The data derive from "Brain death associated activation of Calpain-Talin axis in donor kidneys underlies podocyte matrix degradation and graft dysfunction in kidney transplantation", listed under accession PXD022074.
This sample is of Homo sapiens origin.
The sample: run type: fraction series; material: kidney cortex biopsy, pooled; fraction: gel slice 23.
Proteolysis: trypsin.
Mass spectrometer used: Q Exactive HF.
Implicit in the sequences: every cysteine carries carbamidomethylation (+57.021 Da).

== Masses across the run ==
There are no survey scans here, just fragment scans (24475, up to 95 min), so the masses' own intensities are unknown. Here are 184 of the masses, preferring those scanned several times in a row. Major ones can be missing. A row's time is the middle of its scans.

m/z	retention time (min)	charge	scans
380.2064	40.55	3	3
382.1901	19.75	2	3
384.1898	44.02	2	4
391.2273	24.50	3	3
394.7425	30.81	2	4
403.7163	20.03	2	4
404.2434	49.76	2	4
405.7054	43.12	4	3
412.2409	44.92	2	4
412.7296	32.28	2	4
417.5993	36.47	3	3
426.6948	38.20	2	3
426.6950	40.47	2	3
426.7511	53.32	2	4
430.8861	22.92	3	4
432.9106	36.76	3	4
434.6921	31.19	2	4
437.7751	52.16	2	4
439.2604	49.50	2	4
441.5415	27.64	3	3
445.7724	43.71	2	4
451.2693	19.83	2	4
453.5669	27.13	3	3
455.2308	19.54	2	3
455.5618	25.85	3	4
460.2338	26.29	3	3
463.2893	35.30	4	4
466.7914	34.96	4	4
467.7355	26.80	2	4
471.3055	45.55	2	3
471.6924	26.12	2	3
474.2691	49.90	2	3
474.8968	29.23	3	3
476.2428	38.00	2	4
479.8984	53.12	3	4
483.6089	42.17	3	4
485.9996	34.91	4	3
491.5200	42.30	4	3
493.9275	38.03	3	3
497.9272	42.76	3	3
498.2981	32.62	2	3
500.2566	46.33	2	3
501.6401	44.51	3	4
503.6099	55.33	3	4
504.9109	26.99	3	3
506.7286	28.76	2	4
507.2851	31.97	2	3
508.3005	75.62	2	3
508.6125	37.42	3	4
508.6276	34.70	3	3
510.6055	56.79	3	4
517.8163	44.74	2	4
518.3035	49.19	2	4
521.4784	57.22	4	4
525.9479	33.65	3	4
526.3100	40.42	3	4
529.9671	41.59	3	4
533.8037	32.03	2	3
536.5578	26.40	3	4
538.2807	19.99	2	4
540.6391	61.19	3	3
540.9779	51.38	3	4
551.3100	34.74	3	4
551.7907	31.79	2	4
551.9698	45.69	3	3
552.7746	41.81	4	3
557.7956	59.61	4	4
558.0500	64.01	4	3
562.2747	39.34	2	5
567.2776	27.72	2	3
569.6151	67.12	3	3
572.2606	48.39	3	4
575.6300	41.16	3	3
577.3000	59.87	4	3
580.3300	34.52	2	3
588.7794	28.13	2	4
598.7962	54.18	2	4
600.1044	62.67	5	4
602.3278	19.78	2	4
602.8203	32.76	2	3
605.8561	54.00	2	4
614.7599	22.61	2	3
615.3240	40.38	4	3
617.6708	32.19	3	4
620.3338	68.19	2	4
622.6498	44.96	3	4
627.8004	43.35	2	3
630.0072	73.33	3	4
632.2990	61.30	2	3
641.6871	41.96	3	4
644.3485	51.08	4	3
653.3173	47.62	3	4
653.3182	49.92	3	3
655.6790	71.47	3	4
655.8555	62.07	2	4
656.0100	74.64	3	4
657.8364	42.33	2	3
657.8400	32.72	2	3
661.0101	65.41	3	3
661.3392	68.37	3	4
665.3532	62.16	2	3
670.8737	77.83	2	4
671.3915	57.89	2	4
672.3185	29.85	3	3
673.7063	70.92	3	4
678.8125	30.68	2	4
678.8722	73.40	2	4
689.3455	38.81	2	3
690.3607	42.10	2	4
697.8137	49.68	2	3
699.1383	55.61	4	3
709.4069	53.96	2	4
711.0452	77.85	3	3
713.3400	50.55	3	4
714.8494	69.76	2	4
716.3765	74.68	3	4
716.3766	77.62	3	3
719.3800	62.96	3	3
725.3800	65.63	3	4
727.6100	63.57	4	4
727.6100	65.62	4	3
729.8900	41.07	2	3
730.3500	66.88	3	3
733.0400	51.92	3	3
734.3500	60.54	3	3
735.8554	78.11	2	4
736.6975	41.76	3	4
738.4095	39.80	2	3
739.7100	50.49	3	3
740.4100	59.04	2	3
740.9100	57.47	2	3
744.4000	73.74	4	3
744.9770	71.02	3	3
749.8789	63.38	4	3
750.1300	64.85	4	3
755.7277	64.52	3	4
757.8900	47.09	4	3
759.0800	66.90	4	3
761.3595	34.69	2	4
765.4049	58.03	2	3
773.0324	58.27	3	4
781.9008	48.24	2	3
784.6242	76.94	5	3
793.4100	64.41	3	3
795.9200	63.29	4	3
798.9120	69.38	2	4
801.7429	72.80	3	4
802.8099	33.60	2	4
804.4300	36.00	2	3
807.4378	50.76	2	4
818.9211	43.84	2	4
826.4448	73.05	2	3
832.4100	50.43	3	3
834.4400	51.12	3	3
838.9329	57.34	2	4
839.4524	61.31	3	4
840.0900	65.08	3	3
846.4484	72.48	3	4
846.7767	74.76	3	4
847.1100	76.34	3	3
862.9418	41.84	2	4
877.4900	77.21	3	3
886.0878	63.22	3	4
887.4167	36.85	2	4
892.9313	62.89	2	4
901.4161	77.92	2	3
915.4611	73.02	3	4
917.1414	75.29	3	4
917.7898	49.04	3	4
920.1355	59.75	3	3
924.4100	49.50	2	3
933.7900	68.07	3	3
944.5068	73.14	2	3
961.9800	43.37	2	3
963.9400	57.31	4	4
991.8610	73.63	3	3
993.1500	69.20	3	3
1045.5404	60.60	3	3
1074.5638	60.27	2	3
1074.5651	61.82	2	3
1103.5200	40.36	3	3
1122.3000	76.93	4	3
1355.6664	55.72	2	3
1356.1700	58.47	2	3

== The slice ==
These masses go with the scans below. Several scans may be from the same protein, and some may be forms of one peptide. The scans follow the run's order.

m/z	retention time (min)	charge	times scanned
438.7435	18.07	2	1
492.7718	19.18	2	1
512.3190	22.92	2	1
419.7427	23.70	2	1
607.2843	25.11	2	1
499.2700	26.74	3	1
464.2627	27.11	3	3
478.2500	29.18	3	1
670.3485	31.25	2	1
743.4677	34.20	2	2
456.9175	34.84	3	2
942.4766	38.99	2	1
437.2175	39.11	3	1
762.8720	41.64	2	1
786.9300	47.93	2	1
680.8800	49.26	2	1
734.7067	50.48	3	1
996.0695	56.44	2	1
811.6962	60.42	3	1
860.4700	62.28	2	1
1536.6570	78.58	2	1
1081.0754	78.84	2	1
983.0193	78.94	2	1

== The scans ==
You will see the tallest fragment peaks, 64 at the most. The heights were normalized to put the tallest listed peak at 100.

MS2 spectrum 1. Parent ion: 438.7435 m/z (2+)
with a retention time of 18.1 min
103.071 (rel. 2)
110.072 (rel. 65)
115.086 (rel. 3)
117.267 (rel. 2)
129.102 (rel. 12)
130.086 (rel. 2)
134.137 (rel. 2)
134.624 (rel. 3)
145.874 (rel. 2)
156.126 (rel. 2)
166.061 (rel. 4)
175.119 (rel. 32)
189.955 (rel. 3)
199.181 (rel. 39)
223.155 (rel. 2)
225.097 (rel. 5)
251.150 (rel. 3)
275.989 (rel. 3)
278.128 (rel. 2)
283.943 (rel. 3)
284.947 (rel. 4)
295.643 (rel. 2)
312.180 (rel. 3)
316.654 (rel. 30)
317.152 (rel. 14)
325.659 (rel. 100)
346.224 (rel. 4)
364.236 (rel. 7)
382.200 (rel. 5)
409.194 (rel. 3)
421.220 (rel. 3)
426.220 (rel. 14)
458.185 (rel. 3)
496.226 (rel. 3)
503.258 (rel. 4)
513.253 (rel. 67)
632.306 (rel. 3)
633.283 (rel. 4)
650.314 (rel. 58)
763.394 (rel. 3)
What each peak is: 175.119 = y1+ +R | 312.180 = y2+ +H | 426.220 = y3+ +N | 513.253 = y4+ +S | 650.314 = y5+ +H | 325.659 = y5++ | 763.394 = y6+ +I | 382.200 = y6++ | 364.236 = b3+ +LIH | 409.194 = y3-NH3+ | 496.226 = y4-NH3+ | 632.306 = y5-H2O+ | 633.283 = y5-NH3+ | 316.654 = y5-H2O++ | 346.224 = b3-H2O+ | 199.181 = a2+ | 223.155 = internal IH-CO | 225.097 = internal HS | 251.150 = internal IH | 110.072 = H immonium
Top candidate: LIHSNHR
Est. probability: 0.99
From: Mitochondrial import inner membrane translocase subunit Tim10 B (TIMM10B, Q9Y5J6)

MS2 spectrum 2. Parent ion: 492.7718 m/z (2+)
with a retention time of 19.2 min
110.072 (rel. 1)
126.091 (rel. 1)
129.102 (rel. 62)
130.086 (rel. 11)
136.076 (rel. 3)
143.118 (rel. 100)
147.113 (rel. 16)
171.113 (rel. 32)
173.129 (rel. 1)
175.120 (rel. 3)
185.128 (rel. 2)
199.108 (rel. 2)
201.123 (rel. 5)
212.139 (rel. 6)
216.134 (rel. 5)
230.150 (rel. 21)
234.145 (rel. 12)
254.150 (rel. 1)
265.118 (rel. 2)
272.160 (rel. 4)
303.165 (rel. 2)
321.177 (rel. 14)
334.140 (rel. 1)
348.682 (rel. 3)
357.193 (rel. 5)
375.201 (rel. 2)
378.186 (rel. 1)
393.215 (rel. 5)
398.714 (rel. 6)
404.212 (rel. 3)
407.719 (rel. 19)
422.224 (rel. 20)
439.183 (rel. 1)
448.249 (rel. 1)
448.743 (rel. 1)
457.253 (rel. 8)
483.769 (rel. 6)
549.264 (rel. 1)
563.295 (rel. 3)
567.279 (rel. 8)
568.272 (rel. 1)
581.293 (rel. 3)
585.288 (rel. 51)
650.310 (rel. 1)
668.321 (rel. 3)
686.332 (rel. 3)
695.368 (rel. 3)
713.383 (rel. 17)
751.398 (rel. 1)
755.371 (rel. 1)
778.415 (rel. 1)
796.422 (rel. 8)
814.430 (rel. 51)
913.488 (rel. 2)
What each peak is: 147.113 = y1+ +K | 234.145 = y2+ +S | 321.177 = y3+ +S | 422.224 = y4+ +T | 585.288 = y5+ +Y | 713.383 = y6+ +K | 357.193 = y6++ | 814.430 = y7+ +T | 407.719 = y7++ | 457.253 = y8++ +V | 171.113 = b2+ +AV | 272.160 = b3+ +T | 751.398 = b7+ | 129.102 = y1-H2O+ | 130.086 = y1-NH3+ | 216.134 = y2-H2O+ | 303.165 = y3-H2O+ | 404.212 = y4-H2O+ | 567.279 = y5-H2O+ | 695.368 = y6-H2O+ | 348.682 = y6-NH3++ | 796.422 = y7-H2O+ | 398.714 = y7-H2O++ | 448.249 = y8-H2O++ | 448.743 = y8-NH3++ | 254.150 = b3-H2O+ | 143.118 = a2+ | 483.769 = precursor-H2O++ | 173.129 = internal VT-CO | 201.123 = internal VT | 212.139 = internal TK-H2O | 230.150 = internal TK | 265.118 = internal YT | 375.201 = internal TKY-H2O | 393.215 = internal TKY | 439.183 = internal YTSS | 136.076 = Y immonium
Top candidate: AVTKYTSSK
Est. probability: 0.99
From: Histone H2B type 1-D (H2BC5, P58876) (or a close relative)

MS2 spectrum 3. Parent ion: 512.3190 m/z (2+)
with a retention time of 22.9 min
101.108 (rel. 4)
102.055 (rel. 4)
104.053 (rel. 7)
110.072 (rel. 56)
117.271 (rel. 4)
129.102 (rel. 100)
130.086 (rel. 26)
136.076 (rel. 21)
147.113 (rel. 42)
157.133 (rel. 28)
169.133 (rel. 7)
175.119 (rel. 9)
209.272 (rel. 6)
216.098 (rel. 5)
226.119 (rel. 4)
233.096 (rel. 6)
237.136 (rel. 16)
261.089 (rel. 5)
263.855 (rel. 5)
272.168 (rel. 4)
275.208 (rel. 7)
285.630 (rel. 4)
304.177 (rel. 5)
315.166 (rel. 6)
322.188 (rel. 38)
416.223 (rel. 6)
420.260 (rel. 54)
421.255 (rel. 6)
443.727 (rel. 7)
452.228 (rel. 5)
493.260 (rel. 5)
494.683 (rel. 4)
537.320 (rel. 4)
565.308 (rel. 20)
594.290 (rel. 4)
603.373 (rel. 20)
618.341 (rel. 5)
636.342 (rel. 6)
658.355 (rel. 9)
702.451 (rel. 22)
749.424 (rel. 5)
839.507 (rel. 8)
What each peak is: 147.113 = y1+ +K | 275.208 = y2+ +K | 603.373 = y5+ +TNI | 702.451 = y6+ +V | 839.507 = y7+ +H | 420.260 = y7++ | 322.188 = b3+ +ALH | 421.255 = b4+ +V | 636.342 = b6+ +TN | 749.424 = b7+ +I | 129.102 = y1-H2O+ | 130.086 = y1-NH3+ | 304.177 = b3-H2O+ | 618.341 = b6-H2O+ | 157.133 = a2+ | 216.098 = internal TN | 237.136 = internal HV | 315.166 = internal VTN | 452.228 = internal HVTN | 101.108 = K immonium | 110.072 = H immonium
Top candidate: ALHVTNIKK
Est. probability: 0.99
From: Insulin-like growth factor-binding protein 1 (IGFBP1, P08833)

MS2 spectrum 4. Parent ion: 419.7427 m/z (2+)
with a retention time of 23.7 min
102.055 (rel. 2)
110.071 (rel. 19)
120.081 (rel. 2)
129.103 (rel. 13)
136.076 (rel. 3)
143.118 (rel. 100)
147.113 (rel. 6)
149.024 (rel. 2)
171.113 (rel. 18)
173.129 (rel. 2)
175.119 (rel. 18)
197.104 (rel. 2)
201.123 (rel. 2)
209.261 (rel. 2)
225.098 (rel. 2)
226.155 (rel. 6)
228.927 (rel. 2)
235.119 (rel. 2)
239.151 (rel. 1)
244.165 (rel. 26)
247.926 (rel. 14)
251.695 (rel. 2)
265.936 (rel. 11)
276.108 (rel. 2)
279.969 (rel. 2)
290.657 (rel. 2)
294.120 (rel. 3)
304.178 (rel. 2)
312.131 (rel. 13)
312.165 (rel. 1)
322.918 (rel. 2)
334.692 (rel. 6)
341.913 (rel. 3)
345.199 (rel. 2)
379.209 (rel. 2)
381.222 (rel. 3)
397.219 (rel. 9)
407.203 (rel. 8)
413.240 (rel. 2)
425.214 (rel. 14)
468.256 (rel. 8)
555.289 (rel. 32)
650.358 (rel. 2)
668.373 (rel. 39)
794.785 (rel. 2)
What each peak is: 147.113 = y1+ +K | 244.165 = y2+ +P | 381.222 = y3+ +H | 468.256 = y4+ +S | 555.289 = y5+ +S | 668.373 = y6+ +L | 334.692 = y6++ | 171.113 = b2+ +GI | 129.103 = y1-H2O+ | 226.155 = y2-H2O+ | 650.358 = y6-H2O+ | 143.118 = a2+ | 173.129 = internal LS-CO | 197.104 = internal SH-CO | 201.123 = internal LS | 225.098 = internal SH | 235.119 = internal HP | 294.120 = internal SSH-H2O | 312.131 = internal SSH | 425.214 = internal LSSH | 110.071 = H immonium
Top candidate: GILSSHPK
Est. probability: 0.99
From: OCIA domain-containing protein 1 (OCIAD1, Q9NX40)

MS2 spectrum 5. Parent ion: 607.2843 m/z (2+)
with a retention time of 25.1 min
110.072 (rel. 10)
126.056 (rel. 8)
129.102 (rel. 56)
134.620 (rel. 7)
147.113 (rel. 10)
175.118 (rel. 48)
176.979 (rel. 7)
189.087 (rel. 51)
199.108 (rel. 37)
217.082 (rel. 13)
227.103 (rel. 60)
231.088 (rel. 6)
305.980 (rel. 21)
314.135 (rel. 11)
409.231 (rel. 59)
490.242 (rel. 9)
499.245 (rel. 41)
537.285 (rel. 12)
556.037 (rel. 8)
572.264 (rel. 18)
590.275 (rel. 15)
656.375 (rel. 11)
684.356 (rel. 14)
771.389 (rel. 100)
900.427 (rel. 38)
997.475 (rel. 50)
What each peak is: 175.118 = y1+ +R | 409.231 = y3+ +PH | 537.285 = y4+ +Q | 684.356 = y5+ +F | 771.389 = y6+ +S | 900.427 = y7+ +E | 997.475 = y8+ +P | 499.245 = y8++ | 217.082 = b2+ +SE | 314.135 = b3+ +P | 490.242 = y8-H2O++ | 189.087 = a2+ | 199.108 = internal EP-CO | 227.103 = internal EP | 110.072 = H immonium
Top candidate: SEPESFQPHR
Est. probability: 0.99
From: Sterol 26-hydroxylase, mitochondrial (CYP27A1, Q02318)

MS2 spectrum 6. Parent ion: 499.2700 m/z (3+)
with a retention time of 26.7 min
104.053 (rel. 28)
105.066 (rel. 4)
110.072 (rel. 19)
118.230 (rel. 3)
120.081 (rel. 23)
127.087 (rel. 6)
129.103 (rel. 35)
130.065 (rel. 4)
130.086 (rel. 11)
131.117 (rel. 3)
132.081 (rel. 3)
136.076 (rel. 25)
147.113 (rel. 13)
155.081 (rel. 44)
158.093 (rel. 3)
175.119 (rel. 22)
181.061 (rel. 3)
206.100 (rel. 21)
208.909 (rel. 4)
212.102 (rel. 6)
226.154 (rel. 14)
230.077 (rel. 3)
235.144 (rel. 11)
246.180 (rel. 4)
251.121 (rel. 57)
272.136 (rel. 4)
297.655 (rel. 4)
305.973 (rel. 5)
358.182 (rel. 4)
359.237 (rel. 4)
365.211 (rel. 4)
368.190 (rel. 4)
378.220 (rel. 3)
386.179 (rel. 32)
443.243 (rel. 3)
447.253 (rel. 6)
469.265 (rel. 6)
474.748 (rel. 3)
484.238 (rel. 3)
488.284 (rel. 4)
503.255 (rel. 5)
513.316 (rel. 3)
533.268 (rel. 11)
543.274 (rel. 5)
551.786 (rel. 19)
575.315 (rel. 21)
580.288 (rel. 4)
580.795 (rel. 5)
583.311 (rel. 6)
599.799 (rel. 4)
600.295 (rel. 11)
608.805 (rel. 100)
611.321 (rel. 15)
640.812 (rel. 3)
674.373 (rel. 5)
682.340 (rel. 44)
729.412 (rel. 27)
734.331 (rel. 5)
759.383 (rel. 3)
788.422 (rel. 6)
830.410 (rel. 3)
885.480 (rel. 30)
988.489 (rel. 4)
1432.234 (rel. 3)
What each peak is: 175.119 = y1+ +R | 359.237 = y3+ +AL | 488.284 = y4+ +E | 575.315 = y5+ +S | 674.373 = y6+ +V | 788.422 = y7+ +N | 885.480 = y8+ +P | 443.243 = y8++ | 272.136 = b2+ +RD | 386.179 = b3+ +N | 611.321 = b5+ +PK | 158.093 = y1-NH3+ | 297.655 = b5-NH3++ | 358.182 = a3+
Top candidate: RDNPKPNVSEALR
Est. probability: 0.99
From: Alpha-ketoglutarate dehydrogenase component 4 (KGD4, P82909)

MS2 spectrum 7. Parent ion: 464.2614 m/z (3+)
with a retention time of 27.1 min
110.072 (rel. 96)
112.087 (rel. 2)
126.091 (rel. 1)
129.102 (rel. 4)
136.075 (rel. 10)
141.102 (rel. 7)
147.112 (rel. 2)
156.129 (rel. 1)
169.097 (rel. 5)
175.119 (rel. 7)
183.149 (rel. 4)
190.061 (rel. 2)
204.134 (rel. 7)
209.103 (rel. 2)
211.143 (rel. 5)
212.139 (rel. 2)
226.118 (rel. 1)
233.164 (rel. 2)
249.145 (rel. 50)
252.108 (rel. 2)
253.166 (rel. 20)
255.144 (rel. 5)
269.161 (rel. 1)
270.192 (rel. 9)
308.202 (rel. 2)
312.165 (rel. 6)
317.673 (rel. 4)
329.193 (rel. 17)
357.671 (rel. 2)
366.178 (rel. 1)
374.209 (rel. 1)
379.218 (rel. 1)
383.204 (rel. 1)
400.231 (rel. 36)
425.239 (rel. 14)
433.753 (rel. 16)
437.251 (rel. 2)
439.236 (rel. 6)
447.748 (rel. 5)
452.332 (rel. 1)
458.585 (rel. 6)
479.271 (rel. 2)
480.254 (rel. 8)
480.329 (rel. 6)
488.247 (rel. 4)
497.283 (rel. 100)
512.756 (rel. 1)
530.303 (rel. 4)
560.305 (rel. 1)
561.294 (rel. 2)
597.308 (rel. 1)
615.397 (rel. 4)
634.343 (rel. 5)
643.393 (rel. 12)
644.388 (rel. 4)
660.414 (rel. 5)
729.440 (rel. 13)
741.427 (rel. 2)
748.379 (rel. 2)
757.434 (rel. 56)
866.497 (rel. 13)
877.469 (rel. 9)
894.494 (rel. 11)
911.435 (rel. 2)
What each peak is: 175.119 = y1+ +R | 329.193 = y3+ +GP | 400.231 = y4+ +A | 497.283 = y5+ +P | 249.145 = y5++ | 634.343 = y6+ +H | 317.673 = y6++ | 748.379 = y7+ +N | 561.294 = y10++ +PLY | 270.192 = b2+ +LR | 480.329 = b4+ +PL | 643.393 = b5+ +Y | 757.434 = b6+ +N | 379.218 = b6++ | 894.494 = b7+ +H | 447.748 = b7++ | 560.305 = b10++ +PAG | 255.144 = y2-NH3+ | 312.165 = y3-NH3+ | 383.204 = y4-NH3+ | 480.254 = y5-NH3+ | 366.178 = y7-NH3++ | 253.166 = b2-NH3+ | 877.469 = b7-NH3+ | 439.236 = b7-NH3++ | 452.332 = a4+ | 615.397 = a5+ | 729.440 = a6+ | 866.497 = a7+ | 458.585 = precursor-NH3+++ | 141.102 = internal PA-CO | 169.097 = internal PA | 183.149 = internal PL-CO | 211.143 = internal PL | 226.118 = internal PAG | 252.108 = internal NH | 374.209 = internal PLY | 488.247 = internal PLYN | 110.072 = H immonium | 112.087 = R-NH3 immonium | 136.075 = Y immonium
Top candidate: LRPLYNHPAGPR
Est. probability: 0.99
From: Mitochondrial pyruvate carrier 2 (MPC2, O95563)

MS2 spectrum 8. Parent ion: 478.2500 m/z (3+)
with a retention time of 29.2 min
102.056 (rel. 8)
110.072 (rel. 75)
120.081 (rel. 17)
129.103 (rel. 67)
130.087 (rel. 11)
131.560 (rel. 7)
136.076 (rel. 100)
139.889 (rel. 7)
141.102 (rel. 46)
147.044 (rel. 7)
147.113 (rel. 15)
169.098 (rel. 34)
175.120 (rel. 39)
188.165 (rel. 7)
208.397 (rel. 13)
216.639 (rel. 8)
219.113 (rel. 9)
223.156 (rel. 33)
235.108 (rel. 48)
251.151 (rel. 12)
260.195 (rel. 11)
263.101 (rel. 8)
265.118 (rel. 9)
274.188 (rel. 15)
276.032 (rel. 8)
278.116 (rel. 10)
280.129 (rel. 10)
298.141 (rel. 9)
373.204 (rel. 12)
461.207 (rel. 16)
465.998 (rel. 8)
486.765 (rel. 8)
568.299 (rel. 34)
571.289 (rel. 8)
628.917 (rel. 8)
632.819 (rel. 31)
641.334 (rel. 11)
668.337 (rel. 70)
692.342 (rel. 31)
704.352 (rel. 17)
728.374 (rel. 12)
What each peak is: 175.120 = y1+ +R | 216.639 = y3++ +TR | 373.204 = y6++ +SPE | 486.765 = y8++ +NI | 568.299 = y9++ +Y | 632.819 = y10++ +E | 668.337 = y11++ +A | 169.098 = b2+ +PA | 298.141 = b3+ +E | 461.207 = b4+ +Y | 641.334 = y5-NH3+ | 728.374 = y6-NH3+ | 280.129 = b3-H2O+ | 141.102 = a2+ | 278.116 = internal YN | 102.056 = E immonium | 136.076 = Y immonium
Top candidate: PAEYNISPETRR
Est. probability: 0.90
From: NADH dehydrogenase [ubiquinone] 1 beta subcomplex subunit 4 (NDUFB4, O95168)

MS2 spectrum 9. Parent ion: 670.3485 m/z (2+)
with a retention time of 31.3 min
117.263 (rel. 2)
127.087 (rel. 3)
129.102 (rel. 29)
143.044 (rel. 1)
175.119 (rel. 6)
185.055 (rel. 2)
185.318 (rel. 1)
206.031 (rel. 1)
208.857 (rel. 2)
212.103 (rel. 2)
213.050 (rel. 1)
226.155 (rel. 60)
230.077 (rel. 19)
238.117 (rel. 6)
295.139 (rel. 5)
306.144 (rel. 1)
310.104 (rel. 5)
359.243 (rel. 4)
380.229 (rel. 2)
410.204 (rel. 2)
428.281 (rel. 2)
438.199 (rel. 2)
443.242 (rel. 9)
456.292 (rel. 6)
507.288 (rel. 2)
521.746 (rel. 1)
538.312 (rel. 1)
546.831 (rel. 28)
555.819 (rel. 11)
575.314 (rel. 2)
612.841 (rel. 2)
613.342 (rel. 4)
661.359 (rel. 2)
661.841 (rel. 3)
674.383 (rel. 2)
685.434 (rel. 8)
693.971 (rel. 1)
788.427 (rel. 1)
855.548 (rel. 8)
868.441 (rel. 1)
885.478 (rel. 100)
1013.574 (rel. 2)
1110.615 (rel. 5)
Compared with scan 6, the neutral mass is about 156.11 Da lighter. Shared peaks include that scan's y1+, y3+, y5+, y6+, y7+, y8+ and y8++. Shifted by that mass: scan 6's b3+ to 230.077 (b2+ here).
What each peak is: 175.119 = y1+ +R | 359.243 = y3+ +AL | 575.314 = y5+ +SE | 674.383 = y6+ +V | 788.427 = y7+ +N | 885.478 = y8+ +P | 443.242 = y8++ | 1013.574 = y9+ +K | 507.288 = y9++ | 1110.615 = y10+ +P | 555.819 = y10++ | 612.841 = y11++ +N | 230.077 = b2+ +DN | 213.050 = b2-NH3+ | 310.104 = b3-NH3+ | 438.199 = b4-NH3+ | 661.841 = precursor-NH3++ | 212.103 = internal NP | 226.155 = internal PK
Top candidate: DNPKPNVSEALR
Est. probability: 0.90
From: Alpha-ketoglutarate dehydrogenase component 4 (KGD4, P82909)

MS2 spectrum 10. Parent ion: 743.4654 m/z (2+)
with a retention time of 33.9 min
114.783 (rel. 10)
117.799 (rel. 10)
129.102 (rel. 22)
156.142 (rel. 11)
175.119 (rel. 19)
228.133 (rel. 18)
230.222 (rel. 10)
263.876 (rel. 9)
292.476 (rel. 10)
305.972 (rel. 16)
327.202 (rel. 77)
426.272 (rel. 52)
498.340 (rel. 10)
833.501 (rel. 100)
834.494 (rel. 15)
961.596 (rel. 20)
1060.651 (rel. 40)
What each peak is: 175.119 = y1+ +R | 498.340 = y4+ +PLI | 833.501 = y7+ +PHT | 961.596 = y8+ +K | 327.202 = b3+ +VVQ | 426.272 = b4+ +V | 228.133 = internal VQ
Top candidate: VVQVVKPHTPLIR
Est. probability: 0.99
From: Alpha-ketoglutarate dehydrogenase component 4 (KGD4, P82909)

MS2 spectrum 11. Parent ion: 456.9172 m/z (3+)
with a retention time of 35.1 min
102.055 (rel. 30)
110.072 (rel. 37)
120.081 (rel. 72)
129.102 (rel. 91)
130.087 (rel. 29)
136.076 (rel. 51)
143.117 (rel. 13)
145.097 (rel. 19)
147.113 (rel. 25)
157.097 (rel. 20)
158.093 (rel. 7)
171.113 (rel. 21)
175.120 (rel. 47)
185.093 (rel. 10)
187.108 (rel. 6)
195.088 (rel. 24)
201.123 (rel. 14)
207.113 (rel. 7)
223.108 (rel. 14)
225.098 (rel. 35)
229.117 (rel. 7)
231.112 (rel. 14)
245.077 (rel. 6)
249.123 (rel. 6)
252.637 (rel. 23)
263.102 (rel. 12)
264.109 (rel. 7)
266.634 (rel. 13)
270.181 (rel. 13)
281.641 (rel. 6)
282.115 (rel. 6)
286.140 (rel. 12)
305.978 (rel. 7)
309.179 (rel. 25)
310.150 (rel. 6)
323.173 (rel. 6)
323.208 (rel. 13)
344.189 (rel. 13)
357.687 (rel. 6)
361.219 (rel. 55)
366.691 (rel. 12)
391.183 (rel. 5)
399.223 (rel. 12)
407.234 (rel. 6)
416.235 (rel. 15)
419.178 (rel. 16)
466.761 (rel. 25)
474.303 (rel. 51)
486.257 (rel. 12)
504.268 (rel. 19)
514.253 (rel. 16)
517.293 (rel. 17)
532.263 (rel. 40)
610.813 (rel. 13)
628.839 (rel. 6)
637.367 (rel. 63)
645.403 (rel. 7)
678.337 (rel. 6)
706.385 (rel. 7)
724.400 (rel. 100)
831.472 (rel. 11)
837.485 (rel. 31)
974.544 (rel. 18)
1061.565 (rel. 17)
What each peak is: 175.120 = y1+ +R | 361.219 = y3+ +SV | 474.303 = y4+ +L | 637.367 = y5+ +Y | 724.400 = y6+ +S | 837.485 = y7+ +L | 974.544 = y8+ +H | 1061.565 = y9+ +S | 171.113 = b2+ +LG | 532.263 = b5+ +HSH | 266.634 = b5++ | 323.173 = b6++ +L | 366.691 = b7++ +S | 158.093 = y1-NH3+ | 344.189 = y3-NH3+ | 706.385 = y6-H2O+ | 514.253 = b5-H2O+ | 357.687 = b7-H2O++ | 143.117 = a2+ | 504.268 = a5+ | 187.108 = internal SV | 195.088 = internal GH | 201.123 = internal LS | 225.098 = internal HS | 419.178 = internal GHSH | 110.072 = H immonium | 136.076 = Y immonium
Top candidate: LGHSHLSYLSVR
Est. probability: 0.99
From: Galectin-2 (LGALS2, P05162)
Probable second peptide in the scan: LGVEFDETTADDRKVK/4 at m/z 456.49, with 147.113 = y1+ | 270.181 = b3+ | 399.223 = b4+ | 645.403 = y5+ | 831.472 = y7+

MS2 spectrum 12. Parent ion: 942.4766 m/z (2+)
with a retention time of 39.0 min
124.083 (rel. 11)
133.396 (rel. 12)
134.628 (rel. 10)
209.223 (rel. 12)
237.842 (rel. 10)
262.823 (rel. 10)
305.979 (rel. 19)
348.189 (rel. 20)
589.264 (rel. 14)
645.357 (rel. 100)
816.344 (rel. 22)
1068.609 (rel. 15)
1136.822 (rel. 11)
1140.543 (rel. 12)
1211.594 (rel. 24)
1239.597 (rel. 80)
What each peak is: 348.189 = y3+ +SNK | 645.357 = y6+ +PSI | 1068.609 = y10+ | 816.344 = b8+ | 1140.543 = b11+ +PNL | 1239.597 = b12+ +V
Top candidate: [+42.0106]-GASGTREDPNLVPSISNK
Est. probability: 0.30
Next best: something unlisted, probability 0.70
From: Cytochrome c oxidase subunit 5B, mitochondrial (COX5B, P10606), if the peptide is right

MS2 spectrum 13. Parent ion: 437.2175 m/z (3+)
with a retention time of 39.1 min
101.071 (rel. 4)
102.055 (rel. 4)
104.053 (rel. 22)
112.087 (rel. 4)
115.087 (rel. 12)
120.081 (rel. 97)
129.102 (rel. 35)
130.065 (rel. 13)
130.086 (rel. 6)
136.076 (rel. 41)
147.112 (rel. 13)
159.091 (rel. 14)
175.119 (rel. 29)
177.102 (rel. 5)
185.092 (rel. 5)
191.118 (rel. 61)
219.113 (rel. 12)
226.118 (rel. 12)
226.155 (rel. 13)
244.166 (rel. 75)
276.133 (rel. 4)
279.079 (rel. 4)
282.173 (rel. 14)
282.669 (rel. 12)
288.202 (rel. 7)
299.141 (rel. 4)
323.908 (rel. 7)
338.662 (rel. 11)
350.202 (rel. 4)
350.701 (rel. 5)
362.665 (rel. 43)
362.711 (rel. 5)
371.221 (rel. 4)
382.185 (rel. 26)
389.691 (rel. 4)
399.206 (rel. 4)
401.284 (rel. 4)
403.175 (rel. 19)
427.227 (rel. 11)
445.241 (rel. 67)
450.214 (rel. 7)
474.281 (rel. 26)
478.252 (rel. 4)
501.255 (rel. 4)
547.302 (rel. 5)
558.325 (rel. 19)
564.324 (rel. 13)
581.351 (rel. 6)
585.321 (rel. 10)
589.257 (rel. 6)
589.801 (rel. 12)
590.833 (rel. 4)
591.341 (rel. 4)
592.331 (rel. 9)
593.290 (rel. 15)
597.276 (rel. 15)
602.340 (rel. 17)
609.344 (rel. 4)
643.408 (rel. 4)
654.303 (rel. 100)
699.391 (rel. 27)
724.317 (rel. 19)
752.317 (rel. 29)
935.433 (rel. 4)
What each peak is: 147.112 = y1+ +K | 244.166 = y2+ +P | 445.241 = y5+ +GGS | 558.325 = y6+ +L | 589.801 = y10++ | 403.175 = b3+ +MDR | 589.257 = b4+ +W | 752.317 = b5+ +Y | 129.102 = y1-H2O+ | 130.086 = y1-NH3+ | 226.155 = y2-H2O+ | 427.227 = y5-H2O+ | 104.053 = M immonium | 112.087 = R-NH3 immonium | 136.076 = Y immonium | 159.091 = W immonium
Top candidate: MDRWYLGGSPK
Est. probability: 0.99
From: Isoform 2 of Sodium/potassium-transporting ATPase subunit gamma (FXYD2, P54710-2)

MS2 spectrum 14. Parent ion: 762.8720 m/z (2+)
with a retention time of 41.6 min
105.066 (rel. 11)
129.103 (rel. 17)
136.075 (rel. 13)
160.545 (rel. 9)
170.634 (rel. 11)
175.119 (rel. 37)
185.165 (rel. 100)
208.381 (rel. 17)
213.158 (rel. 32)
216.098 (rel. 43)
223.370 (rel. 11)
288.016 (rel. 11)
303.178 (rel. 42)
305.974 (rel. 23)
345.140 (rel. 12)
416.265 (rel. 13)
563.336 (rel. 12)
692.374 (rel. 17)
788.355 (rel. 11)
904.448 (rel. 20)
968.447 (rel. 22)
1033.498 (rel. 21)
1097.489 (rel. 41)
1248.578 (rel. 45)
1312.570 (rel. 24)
What each peak is: 175.119 = y1+ +R | 303.178 = y2+ +Q | 416.265 = y3+ +I | 563.336 = y4+ +F | 692.374 = y5+ +E | 968.447 = y7+ +EM[+15.9949] | 1097.489 = y8+ +E | 1312.570 = y10+ +SQ | 213.158 = b2+ +LV | 904.448 = y7-CH4SO+ | 1033.498 = y8-CH4SO+ | 1248.578 = y10-CH4SO+ | 185.165 = a2+ | 216.098 = internal SQ | 345.140 = internal SQE
Top candidate: LVSQEEM[+15.9949]EFIQR
Est. probability: 0.99
From: Alpha-ketoglutarate dehydrogenase component 4 (KGD4, P82909)

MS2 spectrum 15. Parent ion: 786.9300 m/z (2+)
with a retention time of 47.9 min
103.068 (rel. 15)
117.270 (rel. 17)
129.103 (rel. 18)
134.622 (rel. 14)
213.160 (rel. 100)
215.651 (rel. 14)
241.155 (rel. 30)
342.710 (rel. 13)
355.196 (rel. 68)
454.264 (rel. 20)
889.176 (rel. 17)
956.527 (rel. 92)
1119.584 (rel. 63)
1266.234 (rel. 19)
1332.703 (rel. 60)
What each peak is: 956.527 = y8+ | 1119.584 = y9+ +Y | 1332.703 = y11+ +NV | 241.155 = b2+ +[+26.0157]-TI | 355.196 = b3+ +N | 454.264 = b4+ +V | 129.103 = y1-H2O+ | 213.160 = a2+
Top candidate: [+26.0157]-TINVYPNFRPTPK
Est. probability: 0.25
Next best: something unlisted, probability 0.75
From: NADH dehydrogenase [ubiquinone] 1 beta subcomplex subunit 4 (NDUFB4, O95168), if the peptide is right

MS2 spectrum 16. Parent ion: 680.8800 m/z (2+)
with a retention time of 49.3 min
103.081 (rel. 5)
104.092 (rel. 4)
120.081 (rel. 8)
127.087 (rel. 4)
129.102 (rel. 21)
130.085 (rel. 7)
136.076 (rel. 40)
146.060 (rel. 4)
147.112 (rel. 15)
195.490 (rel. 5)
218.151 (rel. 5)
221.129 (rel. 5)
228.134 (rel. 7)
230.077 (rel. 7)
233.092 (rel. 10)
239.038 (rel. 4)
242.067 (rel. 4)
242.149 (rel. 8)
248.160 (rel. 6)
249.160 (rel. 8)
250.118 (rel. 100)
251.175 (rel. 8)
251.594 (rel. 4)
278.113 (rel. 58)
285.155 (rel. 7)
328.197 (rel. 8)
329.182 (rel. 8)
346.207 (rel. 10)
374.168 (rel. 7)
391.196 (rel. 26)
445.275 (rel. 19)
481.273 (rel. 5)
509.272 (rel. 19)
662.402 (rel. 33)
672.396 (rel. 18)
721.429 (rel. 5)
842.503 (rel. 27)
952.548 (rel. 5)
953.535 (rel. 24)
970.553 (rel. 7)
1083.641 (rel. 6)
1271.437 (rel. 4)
What each peak is: 147.112 = y1+ +K | 218.151 = y2+ +A | 346.207 = y3+ +Q | 445.275 = y4+ +V | 672.396 = y6+ +NL | 842.503 = y8+ +GI | 970.553 = y9+ +Q | 1083.641 = y10+ +I | 278.113 = b2+ +NY | 391.196 = b3+ +I | 129.102 = y1-H2O+ | 130.085 = y1-NH3+ | 329.182 = y3-NH3+ | 328.197 = y6-NH3++ | 953.535 = y9-NH3+ | 374.168 = b3-NH3+ | 250.118 = a2+ | 228.134 = internal IN | 242.149 = internal IQ | 285.155 = internal GIN | 136.076 = Y immonium
Top candidate: NYIQGINLVQAK
Est. probability: 0.99
From: Large ribosomal subunit protein bL12m (MRPL12, P52815)

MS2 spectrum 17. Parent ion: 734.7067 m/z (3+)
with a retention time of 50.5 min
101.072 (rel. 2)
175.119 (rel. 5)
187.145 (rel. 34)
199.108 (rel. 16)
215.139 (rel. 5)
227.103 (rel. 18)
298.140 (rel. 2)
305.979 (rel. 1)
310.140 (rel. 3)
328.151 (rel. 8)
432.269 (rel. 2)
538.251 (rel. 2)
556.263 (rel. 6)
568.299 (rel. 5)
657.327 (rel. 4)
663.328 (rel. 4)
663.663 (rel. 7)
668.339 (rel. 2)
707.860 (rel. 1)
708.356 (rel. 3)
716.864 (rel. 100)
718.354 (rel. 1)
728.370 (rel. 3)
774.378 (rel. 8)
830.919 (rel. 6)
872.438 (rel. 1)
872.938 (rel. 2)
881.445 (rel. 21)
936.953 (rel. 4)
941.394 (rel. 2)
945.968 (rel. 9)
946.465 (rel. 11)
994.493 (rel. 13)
Against scan 8, the neutral mass is about 769.37 Da heavier. Shared peaks include that scan's y1+, y9++ and y11++.
What each peak is: 175.119 = y1+ +R | 432.269 = y3+ +TR | 568.299 = y9++ | 668.339 = y11++ +AE | 716.864 = y12++ +P | 774.378 = y13++ +D | 830.919 = y14++ +L | 881.445 = y15++ +T | 945.968 = y16++ +E | 994.493 = y17++ +P | 663.328 = y17+++ | 215.139 = b2+ +TL | 728.370 = y6-NH3+ | 707.860 = y12-H2O++ | 708.356 = y12-NH3++ | 872.438 = y15-H2O++ | 872.938 = y15-NH3++ | 936.953 = y16-H2O++ | 187.145 = a2+ | 199.108 = internal PE-CO | 227.103 = internal PE | 298.140 = internal PAE | 310.140 = internal PET-H2O | 328.151 = internal PET | 556.263 = internal PETLD | 663.663 = y17+++ isotope | 946.465 = y16++ isotope
Top candidate: TLPETLDPAEYNISPETRR
Est. probability: 0.99
From: NADH dehydrogenase [ubiquinone] 1 beta subcomplex subunit 4 (NDUFB4, O95168)

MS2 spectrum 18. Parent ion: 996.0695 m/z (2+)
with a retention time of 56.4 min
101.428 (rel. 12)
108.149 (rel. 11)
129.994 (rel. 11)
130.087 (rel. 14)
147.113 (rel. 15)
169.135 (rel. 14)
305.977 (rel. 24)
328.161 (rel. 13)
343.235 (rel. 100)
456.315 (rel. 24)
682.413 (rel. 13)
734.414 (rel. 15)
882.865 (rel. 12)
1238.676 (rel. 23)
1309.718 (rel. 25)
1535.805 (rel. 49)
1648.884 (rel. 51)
What each peak is: 147.113 = y1+ +K | 343.235 = y3+ +PV | 456.315 = y4+ +L | 682.413 = y6+ +PE | 328.161 = b4+ | 1238.676 = b12+ | 1309.718 = b13+ +A | 1535.805 = b15+ +PE | 1648.884 = b16+ +L | 130.087 = y1-NH3+
Top candidate: NAAALSQALRLEAPELPVK
Est. probability: 0.90
From: Selenoprotein H (SELENOH, Q8IZQ5)

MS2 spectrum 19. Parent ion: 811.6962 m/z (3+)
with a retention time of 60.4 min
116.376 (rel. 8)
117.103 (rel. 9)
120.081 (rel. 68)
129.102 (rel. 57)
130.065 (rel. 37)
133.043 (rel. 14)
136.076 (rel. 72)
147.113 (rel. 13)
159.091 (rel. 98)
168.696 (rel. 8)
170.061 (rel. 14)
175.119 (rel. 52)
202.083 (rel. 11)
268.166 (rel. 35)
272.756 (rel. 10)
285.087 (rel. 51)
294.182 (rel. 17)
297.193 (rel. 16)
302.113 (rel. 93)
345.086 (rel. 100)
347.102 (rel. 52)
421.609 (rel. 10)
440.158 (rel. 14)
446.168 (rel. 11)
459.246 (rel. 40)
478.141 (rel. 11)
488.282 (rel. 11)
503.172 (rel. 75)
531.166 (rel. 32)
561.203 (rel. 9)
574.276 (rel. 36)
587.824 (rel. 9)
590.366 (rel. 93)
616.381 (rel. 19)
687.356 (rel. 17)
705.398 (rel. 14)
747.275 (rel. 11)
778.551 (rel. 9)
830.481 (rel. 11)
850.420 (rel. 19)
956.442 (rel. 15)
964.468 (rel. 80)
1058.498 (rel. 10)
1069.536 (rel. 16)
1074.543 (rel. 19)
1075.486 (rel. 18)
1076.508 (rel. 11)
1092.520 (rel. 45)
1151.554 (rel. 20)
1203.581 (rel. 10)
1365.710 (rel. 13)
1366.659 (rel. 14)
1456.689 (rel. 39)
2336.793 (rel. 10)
What each peak is: 147.113 = y1+ +K | 294.182 = y2+ +F | 590.366 = y5+ +PAK | 705.398 = y6+ +D | 1151.554 = y10+ | 1456.689 = y13+ +GTF | 302.113 = b2+ +WD | 747.275 = b6+ | 129.102 = y1-H2O+ | 297.193 = internal PAK | 347.102 = internal CAD | 446.168 = internal DVCA | 478.141 = internal CADM | 120.081 = F immonium | 133.043 = C(cam) immonium | 159.091 = W immonium
Top candidate: WDVCADMVGTFTDTEDPAKFK
Est. probability: 0.90
From: Retinol-binding protein 4 (RBP4, P02753)

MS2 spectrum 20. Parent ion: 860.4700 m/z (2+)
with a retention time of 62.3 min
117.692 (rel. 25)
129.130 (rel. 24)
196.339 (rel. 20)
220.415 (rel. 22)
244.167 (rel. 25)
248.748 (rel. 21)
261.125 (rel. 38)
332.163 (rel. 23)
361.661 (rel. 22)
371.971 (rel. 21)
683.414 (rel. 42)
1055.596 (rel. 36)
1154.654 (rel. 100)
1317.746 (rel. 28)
What each peak is: 683.414 = y6+ | 1055.596 = y9+ +QLM | 1154.654 = y10+ +V | 1317.746 = y11+ +Y | 261.125 = b2+ +LM[+15.9949] | 332.163 = b3+ +A
Top candidate: LM[+15.9949]AAYVQLMPALVQR
Est. probability: 0.90
From: Mitochondrial import inner membrane translocase subunit Tim10 B (TIMM10B, Q9Y5J6)

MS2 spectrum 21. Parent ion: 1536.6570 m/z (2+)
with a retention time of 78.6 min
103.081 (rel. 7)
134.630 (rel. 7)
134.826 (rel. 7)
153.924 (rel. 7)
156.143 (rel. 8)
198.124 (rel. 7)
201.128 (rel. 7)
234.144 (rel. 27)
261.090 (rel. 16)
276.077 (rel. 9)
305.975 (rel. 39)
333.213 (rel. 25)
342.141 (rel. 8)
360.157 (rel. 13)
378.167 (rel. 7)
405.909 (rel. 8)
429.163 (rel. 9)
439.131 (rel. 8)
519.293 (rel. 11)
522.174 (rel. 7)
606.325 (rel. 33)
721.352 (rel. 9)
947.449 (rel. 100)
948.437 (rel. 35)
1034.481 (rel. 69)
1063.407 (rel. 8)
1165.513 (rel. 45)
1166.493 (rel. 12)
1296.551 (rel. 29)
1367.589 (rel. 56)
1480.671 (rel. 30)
What each peak is: 234.144 = y2+ +SK | 333.213 = y3+ +V | 519.293 = y4+ +W | 606.325 = y5+ +S | 721.352 = y6+ +D | 947.449 = y8+ +PE | 1034.481 = y9+ +S | 1165.513 = y10+ +M | 1296.551 = y11+ +M | 1367.589 = y12+ +A | 1480.671 = y13+ +I | 261.090 = b2+ +EM | 360.157 = b3+ +V | 948.437 = y17-NH3++ | 342.141 = b3-H2O+ | 378.167 = internal VYD | 429.163 = internal SPED | 439.131 = internal YDC
Top candidate: EMVYDCTSSSFDGIIAMMSPEDSWVSK
Est. probability: 0.99
From: Transcription elongation factor SPT4 (SUPT4H1, P63272)

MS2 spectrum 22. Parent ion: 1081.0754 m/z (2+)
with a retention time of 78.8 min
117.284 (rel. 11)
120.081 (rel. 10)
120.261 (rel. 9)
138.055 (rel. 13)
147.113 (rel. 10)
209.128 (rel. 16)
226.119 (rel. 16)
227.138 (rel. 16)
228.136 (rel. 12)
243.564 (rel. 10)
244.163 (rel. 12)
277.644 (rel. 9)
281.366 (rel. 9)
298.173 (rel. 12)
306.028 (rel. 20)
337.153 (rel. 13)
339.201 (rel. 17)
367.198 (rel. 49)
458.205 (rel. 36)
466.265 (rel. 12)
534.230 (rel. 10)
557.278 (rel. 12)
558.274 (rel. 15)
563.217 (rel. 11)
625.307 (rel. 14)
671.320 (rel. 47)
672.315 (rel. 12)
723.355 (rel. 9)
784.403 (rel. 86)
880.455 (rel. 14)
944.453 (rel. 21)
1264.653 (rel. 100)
What each peak is: 147.113 = y1+ +K | 625.307 = y4+ +YEW | 1264.653 = y10+ | 227.138 = b2+ +[+42.0106]-LA | 298.173 = b3+ +A | 458.205 = b4+ +C | 557.278 = b5+ +V | 671.320 = b6+ +N | 784.403 = b7+ +L | 209.128 = b2-H2O+ | 880.455 = b8-NH3+ | 226.119 = internal PQ | 228.136 = internal NL | 339.201 = internal IPQ
Top candidate: [+42.0106]-LAACVNLIPQITSIYEWK
Est. probability: 0.90
From: Protein CutA (CUTA, O60888)

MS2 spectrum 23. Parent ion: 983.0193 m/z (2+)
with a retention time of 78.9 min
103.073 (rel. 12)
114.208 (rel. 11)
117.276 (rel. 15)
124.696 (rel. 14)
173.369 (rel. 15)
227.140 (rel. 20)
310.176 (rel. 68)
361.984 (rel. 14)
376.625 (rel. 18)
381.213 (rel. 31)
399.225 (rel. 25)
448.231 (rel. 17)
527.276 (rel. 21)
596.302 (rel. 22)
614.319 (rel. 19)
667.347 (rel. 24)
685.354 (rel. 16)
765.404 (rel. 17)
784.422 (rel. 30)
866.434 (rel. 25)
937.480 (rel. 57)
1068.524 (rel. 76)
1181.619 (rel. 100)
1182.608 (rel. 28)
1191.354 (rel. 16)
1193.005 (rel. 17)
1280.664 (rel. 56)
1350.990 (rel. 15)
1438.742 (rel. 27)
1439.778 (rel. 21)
What each peak is: 448.231 = y3+ +WSR | 765.404 = y6+ +GFI | 937.480 = y8+ +AT | 1068.524 = y9+ +M | 1181.619 = y10+ +L | 1280.664 = y11+ +V | 1438.742 = y13+ +SA | 227.140 = b2+ +[+26.0157]-LS | 399.225 = b4+ +TA | 527.276 = b5+ +Q | 614.319 = b6+ +S | 685.354 = b7+ +A | 784.422 = b8+ +V | 310.176 = b3-H2O+ | 381.213 = b4-H2O+ | 596.302 = b6-H2O+ | 667.347 = b7-H2O+ | 1182.608 = b12-H2O+
Top candidate: [+26.0157]-LSTAQSAVLMATGFIWSR
Est. probability: 0.90
From: Mitochondrial pyruvate carrier 2 (MPC2, O95563)

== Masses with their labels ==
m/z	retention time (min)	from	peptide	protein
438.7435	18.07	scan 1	LIHSNHR	TIMM10B
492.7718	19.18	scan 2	AVTKYTSSK	H2BC5 (or a close relative)
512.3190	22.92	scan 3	ALHVTNIKK	IGFBP1
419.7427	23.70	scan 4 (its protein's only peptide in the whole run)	GILSSHPK	OCIAD1 (rests on one peptide)
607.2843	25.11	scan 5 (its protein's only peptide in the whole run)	SEPESFQPHR	CYP27A1 (rests on one peptide)
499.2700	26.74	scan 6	RDNPKPNVSEALR	KGD4
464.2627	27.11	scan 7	LRPLYNHPAGPR	MPC2
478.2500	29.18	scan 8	PAEYNISPETRR	NDUFB4
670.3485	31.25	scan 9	DNPKPNVSEALR	KGD4
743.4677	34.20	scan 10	VVQVVKPHTPLIR	KGD4
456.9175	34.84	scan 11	LGHSHLSYLSVR	LGALS2
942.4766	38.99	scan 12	[+42.0106]-GASGTREDPNLVPSISNK (only a guess)	COX5B, if the peptide is right
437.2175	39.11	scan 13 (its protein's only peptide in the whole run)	MDRWYLGGSPK	FXYD2 (rests on one peptide)
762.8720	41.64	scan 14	LVSQEEM[+15.9949]EFIQR	KGD4
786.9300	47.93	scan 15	[+26.0157]-TINVYPNFRPTPK (only a guess)	NDUFB4, if the peptide is right
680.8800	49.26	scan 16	NYIQGINLVQAK	MRPL12
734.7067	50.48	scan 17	TLPETLDPAEYNISPETRR	NDUFB4
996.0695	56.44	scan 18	NAAALSQALRLEAPELPVK	SELENOH
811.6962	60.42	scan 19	WDVCADMVGTFTDTEDPAKFK	RBP4
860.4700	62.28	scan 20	LM[+15.9949]AAYVQLMPALVQR	TIMM10B
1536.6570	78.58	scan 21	EMVYDCTSSSFDGIIAMMSPEDSWVSK	SUPT4H1
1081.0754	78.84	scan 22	[+42.0106]-LAACVNLIPQITSIYEWK	CUTA
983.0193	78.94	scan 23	[+26.0157]-LSTAQSAVLMATGFIWSR	MPC2

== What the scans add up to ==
- Scans 1 and 20: 2 peptides of Mitochondrial import inner membrane translocase subunit Tim10 B (TIMM10B, Q9Y5J6). These scans cover residues 56-77 of its 103 residues.
- Scans 6, 9, 10 and 14: 4 peptides of Alpha-ketoglutarate dehydrogenase component 4 (KGD4, P82909). These scans cover residues 12-24, 29-41 and 88-99 of its 103 residues.
- Scans 7 and 23: 2 peptides of Mitochondrial pyruvate carrier 2 (MPC2, O95563). These scans cover residues 28-39 and 67-84 of its 127 residues.
- Scans 8 and 17: 2 peptides of NADH dehydrogenase [ubiquinone] 1 beta subcomplex subunit 4 (NDUFB4, O95168). These scans cover residues 13-31 of its 129 residues. Scan 15 may belong here too.